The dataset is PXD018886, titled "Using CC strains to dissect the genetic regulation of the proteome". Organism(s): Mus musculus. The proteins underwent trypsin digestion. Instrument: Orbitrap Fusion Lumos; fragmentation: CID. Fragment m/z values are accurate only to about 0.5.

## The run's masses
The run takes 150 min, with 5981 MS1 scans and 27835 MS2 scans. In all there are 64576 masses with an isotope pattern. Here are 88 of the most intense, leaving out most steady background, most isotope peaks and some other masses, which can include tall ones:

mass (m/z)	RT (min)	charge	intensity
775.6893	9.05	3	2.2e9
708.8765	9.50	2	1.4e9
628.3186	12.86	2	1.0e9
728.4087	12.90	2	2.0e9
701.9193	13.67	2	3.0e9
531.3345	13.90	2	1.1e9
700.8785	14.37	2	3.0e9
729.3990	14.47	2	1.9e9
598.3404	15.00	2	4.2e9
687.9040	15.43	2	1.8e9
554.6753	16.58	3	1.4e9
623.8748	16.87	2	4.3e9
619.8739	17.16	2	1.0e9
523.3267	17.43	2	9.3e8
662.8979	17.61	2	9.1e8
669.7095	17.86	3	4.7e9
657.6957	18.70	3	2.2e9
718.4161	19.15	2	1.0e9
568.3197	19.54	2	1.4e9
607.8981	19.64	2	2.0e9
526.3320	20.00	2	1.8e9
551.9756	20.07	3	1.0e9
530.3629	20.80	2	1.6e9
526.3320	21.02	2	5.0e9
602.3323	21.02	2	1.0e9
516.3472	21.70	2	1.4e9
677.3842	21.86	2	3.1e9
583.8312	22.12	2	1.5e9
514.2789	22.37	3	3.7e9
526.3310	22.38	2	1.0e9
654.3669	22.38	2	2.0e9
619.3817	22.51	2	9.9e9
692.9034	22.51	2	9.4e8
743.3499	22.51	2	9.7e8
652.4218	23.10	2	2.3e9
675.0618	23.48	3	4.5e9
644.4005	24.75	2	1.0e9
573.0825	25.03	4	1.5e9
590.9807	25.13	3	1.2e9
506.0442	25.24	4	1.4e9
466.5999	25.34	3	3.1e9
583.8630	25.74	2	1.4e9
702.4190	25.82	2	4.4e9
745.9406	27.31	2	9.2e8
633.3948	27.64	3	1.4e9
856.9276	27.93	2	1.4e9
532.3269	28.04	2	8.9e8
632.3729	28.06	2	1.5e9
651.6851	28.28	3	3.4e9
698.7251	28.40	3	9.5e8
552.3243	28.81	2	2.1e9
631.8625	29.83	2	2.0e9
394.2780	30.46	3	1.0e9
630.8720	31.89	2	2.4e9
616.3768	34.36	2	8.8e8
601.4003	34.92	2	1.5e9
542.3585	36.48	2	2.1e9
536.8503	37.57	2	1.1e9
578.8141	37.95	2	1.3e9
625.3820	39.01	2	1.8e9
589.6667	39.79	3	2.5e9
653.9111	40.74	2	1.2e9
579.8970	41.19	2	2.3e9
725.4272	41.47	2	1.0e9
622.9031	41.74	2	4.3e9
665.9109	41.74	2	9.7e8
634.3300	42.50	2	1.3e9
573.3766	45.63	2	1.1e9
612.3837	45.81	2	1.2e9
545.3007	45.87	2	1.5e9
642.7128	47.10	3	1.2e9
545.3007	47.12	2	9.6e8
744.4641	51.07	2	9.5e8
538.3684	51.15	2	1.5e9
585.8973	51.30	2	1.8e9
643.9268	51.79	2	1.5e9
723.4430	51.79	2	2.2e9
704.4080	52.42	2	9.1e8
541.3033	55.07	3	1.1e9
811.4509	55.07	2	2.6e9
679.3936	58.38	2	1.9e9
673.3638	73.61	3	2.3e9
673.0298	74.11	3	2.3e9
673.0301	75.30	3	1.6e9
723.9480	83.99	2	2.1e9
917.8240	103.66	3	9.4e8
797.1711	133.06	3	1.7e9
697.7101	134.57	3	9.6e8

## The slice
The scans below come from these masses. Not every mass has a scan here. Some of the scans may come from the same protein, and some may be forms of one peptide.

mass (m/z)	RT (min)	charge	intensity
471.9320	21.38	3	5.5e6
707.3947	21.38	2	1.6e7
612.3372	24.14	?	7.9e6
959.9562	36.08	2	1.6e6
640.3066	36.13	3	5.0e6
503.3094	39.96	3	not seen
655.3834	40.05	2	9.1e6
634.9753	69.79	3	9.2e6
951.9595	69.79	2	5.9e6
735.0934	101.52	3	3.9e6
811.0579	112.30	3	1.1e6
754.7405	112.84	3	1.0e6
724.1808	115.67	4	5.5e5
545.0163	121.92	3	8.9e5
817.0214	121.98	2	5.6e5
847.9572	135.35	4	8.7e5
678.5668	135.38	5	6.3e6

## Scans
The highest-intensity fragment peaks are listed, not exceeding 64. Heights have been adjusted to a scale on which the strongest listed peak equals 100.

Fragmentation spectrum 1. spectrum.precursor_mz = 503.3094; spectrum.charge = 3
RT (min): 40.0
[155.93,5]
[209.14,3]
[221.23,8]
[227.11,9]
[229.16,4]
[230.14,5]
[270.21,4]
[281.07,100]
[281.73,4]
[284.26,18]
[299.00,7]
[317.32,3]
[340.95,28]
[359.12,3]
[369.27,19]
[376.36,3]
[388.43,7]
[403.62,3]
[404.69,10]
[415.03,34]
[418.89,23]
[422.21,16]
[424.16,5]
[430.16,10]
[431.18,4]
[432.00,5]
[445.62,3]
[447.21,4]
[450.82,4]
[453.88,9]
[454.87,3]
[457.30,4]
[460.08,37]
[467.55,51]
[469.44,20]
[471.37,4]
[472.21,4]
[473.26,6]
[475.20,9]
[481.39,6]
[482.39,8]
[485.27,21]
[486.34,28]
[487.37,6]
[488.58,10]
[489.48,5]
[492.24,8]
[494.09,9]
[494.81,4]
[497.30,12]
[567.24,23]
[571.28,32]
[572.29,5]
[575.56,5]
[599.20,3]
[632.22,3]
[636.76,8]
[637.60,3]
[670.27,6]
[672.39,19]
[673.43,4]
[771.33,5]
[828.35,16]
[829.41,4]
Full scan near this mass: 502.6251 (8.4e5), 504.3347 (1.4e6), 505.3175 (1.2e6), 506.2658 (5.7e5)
Explained peaks:
ion	m/z
b3++	284.26
b4++	340.95
b5++ or y3-H2O	369.27
y8++	415.03
b6++	418.89
b2	430.16
b7++	469.44
y9++	471.37
precursor-H2O+++	497.30
b3	567.24
y5	571.28
y5 13C	572.29
y6	672.39
y6 13C	673.43
y7	771.33
y8	828.35
y8 13C	829.41
Plausible peptides:
  [TMT6plex]-SLHLGVTPSVLR, 99%

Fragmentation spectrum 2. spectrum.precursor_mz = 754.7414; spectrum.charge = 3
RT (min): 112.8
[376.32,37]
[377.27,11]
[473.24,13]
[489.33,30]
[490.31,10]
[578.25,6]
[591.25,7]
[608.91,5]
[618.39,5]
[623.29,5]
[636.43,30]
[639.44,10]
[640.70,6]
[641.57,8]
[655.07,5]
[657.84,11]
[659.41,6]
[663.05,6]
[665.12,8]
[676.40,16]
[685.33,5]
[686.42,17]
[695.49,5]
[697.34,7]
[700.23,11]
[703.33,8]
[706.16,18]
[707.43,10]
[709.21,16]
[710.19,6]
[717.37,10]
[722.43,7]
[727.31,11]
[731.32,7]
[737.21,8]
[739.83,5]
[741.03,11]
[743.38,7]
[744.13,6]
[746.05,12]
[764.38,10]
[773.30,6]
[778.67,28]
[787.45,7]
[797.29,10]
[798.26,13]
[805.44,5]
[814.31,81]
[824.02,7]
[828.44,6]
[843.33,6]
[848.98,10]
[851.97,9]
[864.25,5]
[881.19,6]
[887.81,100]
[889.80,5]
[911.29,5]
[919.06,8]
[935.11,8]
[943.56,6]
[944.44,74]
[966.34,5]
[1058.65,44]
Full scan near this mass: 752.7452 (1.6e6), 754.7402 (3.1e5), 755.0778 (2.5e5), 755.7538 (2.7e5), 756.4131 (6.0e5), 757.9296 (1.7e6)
Explained peaks:
ion	m/z
y1	376.32
y1 13C	377.27
y2	489.33
y2 13C	490.31
y3-H2O	618.39
y3	636.43
y4	707.43
b12-H2O++	741.03
y5	764.38
b13++	778.67
b5	797.29
b14++	814.31
b15++	887.81
b16++	944.44
Plausible peptides:
  [TMT6plex]-TSEYSPASLDAFGAFLK[TMT6plex], 99%

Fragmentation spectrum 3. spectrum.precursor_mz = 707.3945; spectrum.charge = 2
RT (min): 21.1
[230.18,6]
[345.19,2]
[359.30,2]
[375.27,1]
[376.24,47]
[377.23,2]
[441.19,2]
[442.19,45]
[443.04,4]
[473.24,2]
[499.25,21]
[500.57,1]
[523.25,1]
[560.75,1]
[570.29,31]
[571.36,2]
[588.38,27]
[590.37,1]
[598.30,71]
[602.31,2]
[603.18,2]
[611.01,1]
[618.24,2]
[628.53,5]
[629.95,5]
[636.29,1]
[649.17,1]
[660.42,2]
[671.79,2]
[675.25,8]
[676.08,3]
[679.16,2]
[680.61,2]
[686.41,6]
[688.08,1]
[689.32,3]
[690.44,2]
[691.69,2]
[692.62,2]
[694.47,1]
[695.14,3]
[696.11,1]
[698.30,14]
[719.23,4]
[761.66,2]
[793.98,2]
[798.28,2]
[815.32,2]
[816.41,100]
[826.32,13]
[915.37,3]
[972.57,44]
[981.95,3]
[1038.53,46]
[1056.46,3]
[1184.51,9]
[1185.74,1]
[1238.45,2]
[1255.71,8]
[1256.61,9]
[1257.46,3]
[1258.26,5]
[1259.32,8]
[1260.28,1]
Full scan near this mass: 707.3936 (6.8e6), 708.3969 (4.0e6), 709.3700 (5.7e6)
Explained peaks:
ion	m/z
y1-NH3	359.30
y1	376.24
y1 13C	377.23
b2	442.19
b2 13C	443.04
b3	499.25
y3-H2O or a4	570.29
y3	588.38
b4	598.30
precursor-H2O++	698.30
y4	719.23
y5	816.41
b6	826.32
y6	915.37
y7	972.57
b8	1038.53
Plausible peptides:
  [TMT6plex]-PDGVPMPDK[TMT6plex], 99%

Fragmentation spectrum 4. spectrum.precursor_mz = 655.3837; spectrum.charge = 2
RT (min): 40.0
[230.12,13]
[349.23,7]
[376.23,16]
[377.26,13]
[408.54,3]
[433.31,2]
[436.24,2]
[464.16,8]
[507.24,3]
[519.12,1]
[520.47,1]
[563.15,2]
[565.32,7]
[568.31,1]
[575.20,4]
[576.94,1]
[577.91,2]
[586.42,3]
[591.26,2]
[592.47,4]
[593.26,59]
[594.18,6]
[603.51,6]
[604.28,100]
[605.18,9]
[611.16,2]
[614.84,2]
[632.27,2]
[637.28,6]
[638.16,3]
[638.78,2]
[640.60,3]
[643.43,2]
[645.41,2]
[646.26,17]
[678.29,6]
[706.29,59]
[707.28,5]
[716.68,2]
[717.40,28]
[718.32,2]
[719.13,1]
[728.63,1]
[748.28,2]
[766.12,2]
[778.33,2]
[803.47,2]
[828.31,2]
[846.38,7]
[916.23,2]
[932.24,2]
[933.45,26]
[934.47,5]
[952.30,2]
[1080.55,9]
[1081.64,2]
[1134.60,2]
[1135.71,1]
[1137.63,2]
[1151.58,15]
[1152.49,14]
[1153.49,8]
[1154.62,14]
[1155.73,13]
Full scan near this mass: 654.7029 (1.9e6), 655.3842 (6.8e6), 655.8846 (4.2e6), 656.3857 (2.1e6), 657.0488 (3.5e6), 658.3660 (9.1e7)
Explained peaks:
ion	m/z
a1	349.23
y1	376.23
a2	436.24
b2	464.16
y2	507.24
a3	565.32
b3-H2O	575.20
y3-H2O	586.42
b3	593.26
b3 13C	594.18
y3	604.28
y3 13C	605.18
precursor-H2O++	646.26
a4	678.29
b4	706.29
b4 13C	707.28
y4	717.40
y4 13C	718.32
y5	846.38
y6	933.45
b6	934.47
Plausible peptides:
  [TMT6plex]-FSEIPMK[TMT6plex], 99%

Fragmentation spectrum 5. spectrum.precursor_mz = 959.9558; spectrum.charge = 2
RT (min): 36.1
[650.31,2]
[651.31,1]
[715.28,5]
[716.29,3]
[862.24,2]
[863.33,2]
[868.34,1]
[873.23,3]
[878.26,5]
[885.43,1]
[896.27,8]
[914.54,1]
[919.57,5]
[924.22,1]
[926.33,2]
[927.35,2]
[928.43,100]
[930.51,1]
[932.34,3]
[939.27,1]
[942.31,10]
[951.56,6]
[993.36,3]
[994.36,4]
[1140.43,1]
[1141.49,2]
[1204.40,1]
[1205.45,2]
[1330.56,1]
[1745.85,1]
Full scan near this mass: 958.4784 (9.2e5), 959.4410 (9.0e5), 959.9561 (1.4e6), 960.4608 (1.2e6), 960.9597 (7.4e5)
Explained peaks:
ion	m/z
y5	650.31
b4	715.28
b5	878.26
precursor-NH3++	951.56
b6	993.36
b7	1140.43
Plausible peptides:
  [TMT6plex]-LQEDYDM[Oxidation]ESLFQR, 90%

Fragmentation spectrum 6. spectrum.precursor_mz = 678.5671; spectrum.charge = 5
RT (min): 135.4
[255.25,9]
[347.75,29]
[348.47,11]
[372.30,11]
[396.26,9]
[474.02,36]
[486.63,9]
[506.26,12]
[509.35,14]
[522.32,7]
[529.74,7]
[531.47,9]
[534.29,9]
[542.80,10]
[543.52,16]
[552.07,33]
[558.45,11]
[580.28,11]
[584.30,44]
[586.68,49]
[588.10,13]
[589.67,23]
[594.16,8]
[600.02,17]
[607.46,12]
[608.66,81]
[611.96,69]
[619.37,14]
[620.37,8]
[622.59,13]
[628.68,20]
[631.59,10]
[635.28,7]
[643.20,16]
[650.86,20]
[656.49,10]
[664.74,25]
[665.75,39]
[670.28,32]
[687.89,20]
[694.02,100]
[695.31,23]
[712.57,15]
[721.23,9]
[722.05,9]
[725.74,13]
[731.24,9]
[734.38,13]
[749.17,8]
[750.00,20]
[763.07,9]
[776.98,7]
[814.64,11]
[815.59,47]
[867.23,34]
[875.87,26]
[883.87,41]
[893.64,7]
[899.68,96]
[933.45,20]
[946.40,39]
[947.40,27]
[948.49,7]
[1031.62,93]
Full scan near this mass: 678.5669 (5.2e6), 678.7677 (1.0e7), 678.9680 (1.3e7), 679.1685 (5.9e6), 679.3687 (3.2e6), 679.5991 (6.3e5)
Explained peaks:
ion	m/z
b3++	255.25
b5++	347.75
b2	372.30
b6++	396.26
y8++	474.02
y4	506.26
b3	509.35
y9++	531.47
b9++	552.07
b4	580.28
b10++	608.66
y5	619.37
y16+++	622.59
b16+++	631.59
y18+++	687.89
y6	734.38
b13++ or y20+++	763.07
b20+++	776.98
y23+++	867.23
y15++	883.87
y16++	933.45
y8	946.40
y8 13C	947.40
Plausible peptides:
  [TMT6plex]-AAHANPPTLLLPVVHMLEGHDPDDLAFLR, 99%

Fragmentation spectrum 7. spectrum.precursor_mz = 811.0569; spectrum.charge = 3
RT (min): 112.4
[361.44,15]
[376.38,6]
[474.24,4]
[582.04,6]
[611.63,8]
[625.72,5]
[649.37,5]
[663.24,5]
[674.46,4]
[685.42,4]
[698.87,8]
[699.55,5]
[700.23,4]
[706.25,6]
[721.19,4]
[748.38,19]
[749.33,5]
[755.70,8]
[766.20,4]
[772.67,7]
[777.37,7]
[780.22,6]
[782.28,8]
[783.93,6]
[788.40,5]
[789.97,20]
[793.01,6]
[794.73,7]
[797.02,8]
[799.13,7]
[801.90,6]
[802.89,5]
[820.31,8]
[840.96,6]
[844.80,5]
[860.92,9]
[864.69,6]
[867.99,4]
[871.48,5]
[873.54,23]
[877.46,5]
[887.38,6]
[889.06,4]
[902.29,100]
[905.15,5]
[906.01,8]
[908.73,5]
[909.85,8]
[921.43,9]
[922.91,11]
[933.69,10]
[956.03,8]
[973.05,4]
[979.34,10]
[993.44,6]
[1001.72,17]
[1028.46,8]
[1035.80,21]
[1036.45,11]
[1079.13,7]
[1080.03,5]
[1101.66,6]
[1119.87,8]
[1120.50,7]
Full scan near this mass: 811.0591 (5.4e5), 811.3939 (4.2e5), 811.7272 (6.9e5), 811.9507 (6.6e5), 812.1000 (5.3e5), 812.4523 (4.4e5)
Explained peaks:
ion	m/z
y3	361.44
y4	474.24
b4	706.25
y6	820.31
y7	921.43
b14++ or a7	979.34
Plausible peptides:
  [TMT6plex]-NC[Carbamidomethyl]DSVTTQDFLTC[Carbamidomethyl]WLSVR, 90%

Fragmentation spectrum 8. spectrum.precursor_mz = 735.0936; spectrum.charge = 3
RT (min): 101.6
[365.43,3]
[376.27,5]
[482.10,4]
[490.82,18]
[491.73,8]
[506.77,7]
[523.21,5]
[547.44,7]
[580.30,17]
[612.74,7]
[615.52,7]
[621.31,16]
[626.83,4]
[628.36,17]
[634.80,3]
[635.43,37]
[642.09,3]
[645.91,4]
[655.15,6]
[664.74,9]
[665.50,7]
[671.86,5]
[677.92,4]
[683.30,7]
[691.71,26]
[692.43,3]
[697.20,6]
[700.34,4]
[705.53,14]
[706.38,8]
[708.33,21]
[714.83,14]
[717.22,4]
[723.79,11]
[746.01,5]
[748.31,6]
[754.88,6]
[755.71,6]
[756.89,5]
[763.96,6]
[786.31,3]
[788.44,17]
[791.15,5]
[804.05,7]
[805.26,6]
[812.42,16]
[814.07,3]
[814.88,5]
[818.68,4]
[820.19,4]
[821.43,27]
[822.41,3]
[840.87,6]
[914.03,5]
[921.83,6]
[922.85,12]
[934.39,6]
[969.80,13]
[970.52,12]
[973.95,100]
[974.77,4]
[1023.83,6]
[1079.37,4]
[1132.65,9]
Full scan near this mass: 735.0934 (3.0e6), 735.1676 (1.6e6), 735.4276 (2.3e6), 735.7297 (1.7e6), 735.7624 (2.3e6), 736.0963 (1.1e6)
Explained peaks:
ion	m/z
y1	376.27
y2	523.21
y3	580.30
y14+++	621.31
b4	628.36
b9++	635.43
b10++	691.71
y4	708.33
y11++	788.44
b12++	812.42
y5	821.43
y5 13C	822.41
b13++	840.87
b8	1132.65
Plausible peptides:
  [TMT6plex]-LAVDYLNNHLLQGFK[TMT6plex], 99%

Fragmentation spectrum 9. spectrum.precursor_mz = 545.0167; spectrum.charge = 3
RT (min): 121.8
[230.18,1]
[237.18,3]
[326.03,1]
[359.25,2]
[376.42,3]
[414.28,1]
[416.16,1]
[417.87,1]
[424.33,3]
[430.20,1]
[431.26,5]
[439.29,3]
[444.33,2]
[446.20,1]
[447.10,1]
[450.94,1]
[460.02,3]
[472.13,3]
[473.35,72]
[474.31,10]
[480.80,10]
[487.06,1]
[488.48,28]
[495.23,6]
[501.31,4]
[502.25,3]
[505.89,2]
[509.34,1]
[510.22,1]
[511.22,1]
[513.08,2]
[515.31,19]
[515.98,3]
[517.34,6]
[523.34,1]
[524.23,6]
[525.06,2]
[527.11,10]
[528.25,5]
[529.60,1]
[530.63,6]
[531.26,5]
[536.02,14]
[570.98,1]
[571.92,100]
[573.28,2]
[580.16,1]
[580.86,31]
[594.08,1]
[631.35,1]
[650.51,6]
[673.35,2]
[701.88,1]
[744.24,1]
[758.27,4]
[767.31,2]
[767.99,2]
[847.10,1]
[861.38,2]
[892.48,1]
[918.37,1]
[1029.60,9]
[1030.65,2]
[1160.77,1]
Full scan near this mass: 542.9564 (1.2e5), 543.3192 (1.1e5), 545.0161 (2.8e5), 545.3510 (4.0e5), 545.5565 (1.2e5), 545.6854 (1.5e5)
Explained peaks:
ion	m/z
y2++	237.18
y1-NH3	359.25
y1	376.42
b5++	431.26
y2	473.35
y2 13C	474.31
b6++	480.80
b7-H2O++	515.31
b7++	524.23
b8-H2O++	571.92
b8++	580.86
y4	673.35
b7-H2O	1029.60
b7-H2O 13C	1030.65
Plausible peptides:
  [TMT6plex]-LLYELVSIPK[TMT6plex], 90%

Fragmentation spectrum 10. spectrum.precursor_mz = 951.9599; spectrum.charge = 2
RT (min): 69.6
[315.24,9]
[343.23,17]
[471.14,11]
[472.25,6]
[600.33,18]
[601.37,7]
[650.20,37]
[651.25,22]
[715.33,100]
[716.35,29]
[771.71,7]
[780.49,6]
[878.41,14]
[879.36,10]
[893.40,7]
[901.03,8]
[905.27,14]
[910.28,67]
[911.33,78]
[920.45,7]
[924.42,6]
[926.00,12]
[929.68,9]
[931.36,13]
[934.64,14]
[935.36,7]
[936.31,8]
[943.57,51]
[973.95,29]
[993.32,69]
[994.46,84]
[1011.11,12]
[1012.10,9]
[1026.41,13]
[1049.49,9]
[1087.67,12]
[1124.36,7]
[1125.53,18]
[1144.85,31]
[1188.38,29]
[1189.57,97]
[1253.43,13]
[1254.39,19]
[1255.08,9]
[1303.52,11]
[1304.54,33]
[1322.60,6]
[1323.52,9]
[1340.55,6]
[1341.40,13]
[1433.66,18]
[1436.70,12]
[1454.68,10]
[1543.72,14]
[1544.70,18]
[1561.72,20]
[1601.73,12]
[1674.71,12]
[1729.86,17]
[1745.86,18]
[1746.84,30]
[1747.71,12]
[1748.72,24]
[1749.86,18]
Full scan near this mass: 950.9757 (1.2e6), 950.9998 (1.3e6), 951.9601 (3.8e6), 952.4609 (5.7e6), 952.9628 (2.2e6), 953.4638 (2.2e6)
Relative to scan 5, this peptide measures about 15.99 Da lighter. Shared peaks include that scan's b4, b5, b6 and y5. Shifted by that mass: scan 5's b7 to 1124.36.
Explained peaks:
ion	m/z
a1	315.24
b1	343.23
b2	471.14
b3	600.33
b3 13C	601.37
y5	650.20
b4	715.33
b4 13C	716.35
y12-H2O++	771.71
b5	878.41
b5 13C	879.36
y7-NH3	893.40
y7	910.28
b6	993.32
b7	1124.36
y9	1188.38
b8	1253.43
y10	1303.52
b9-H2O	1322.60
b9-NH3	1323.52
b9	1340.55
Plausible peptides:
  [TMT6plex]-LQEDYDMESLFQR, 99%

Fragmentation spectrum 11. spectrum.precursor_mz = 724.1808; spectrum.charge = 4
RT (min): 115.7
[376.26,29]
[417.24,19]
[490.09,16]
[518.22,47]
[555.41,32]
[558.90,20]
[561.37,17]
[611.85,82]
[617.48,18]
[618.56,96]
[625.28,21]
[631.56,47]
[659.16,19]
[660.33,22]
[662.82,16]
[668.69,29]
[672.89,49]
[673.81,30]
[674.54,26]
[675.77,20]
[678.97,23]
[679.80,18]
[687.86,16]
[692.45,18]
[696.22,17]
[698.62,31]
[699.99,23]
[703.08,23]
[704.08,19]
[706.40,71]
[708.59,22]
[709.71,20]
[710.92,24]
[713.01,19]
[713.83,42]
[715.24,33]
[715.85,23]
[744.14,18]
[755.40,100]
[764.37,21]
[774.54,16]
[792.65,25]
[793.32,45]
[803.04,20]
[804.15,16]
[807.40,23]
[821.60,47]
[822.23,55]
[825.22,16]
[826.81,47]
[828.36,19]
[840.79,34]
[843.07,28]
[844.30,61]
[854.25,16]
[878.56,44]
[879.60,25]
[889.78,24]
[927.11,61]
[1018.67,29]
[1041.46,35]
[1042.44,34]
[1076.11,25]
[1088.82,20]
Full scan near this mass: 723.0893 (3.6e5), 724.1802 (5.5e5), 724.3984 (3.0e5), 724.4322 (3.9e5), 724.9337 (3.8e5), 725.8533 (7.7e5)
Explained peaks:
ion	m/z
y4	417.24
y5	518.22
b3	555.41
y15+++	618.56
y16+++	672.89
b10++	822.23
b6 or y14++	878.56
y15++	927.11
b15++	1076.11
Plausible peptides:
  [TMT6plex]-IVLPPEYPM[Oxidation]K[TMT6plex]PPSIILLTANGR, 90%

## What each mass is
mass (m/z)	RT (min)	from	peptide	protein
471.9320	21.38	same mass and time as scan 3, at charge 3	[TMT6plex]-PDGVPMPDK[TMT6plex]	Pgk1
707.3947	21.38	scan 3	[TMT6plex]-PDGVPMPDK[TMT6plex]	Pgk1
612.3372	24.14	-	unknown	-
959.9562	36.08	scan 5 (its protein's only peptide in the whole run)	[TMT6plex]-LQEDYDM[Oxidation]ESLFQR	Serpinb9 (rests on one peptide)
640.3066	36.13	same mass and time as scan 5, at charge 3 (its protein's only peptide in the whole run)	[TMT6plex]-LQEDYDM[Oxidation]ESLFQR	Serpinb9 (rests on one peptide)
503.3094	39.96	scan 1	[TMT6plex]-SLHLGVTPSVLR	Tpp1
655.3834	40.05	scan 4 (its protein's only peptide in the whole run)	[TMT6plex]-FSEIPMK[TMT6plex]	Smarcd2 (rests on one peptide)
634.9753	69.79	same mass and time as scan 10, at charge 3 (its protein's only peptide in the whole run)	[TMT6plex]-LQEDYDMESLFQR	Serpinb9 (rests on one peptide)
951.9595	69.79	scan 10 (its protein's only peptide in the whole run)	[TMT6plex]-LQEDYDMESLFQR	Serpinb9 (rests on one peptide)
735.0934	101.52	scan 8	[TMT6plex]-LAVDYLNNHLLQGFK[TMT6plex]	Ahsg
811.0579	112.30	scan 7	[TMT6plex]-NC[Carbamidomethyl]DSVTTQDFLTC[Carbamidomethyl]WLSVR	Tpp1
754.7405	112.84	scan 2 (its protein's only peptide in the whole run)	[TMT6plex]-TSEYSPASLDAFGAFLK[TMT6plex]	Zkscan1 (rests on one peptide)
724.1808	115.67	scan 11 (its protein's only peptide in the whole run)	[TMT6plex]-IVLPPEYPM[Oxidation]K[TMT6plex]PPSIILLTANGR	Ube2j1 (rests on one peptide)
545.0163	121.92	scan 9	[TMT6plex]-LLYELVSIPK[TMT6plex]	Psme4
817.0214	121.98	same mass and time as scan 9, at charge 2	[TMT6plex]-LLYELVSIPK[TMT6plex]	Psme4
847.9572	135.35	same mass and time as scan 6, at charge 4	[TMT6plex]-AAHANPPTLLLPVVHMLEGHDPDDLAFLR	Mogs
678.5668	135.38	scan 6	[TMT6plex]-AAHANPPTLLLPVVHMLEGHDPDDLAFLR	Mogs

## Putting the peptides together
- Scans 1 and 7: 2 peptides of Tripeptidyl-peptidase 1 (Tpp1, O89023). These scans cover residues 110-127 and 194-205 of its 562 residues.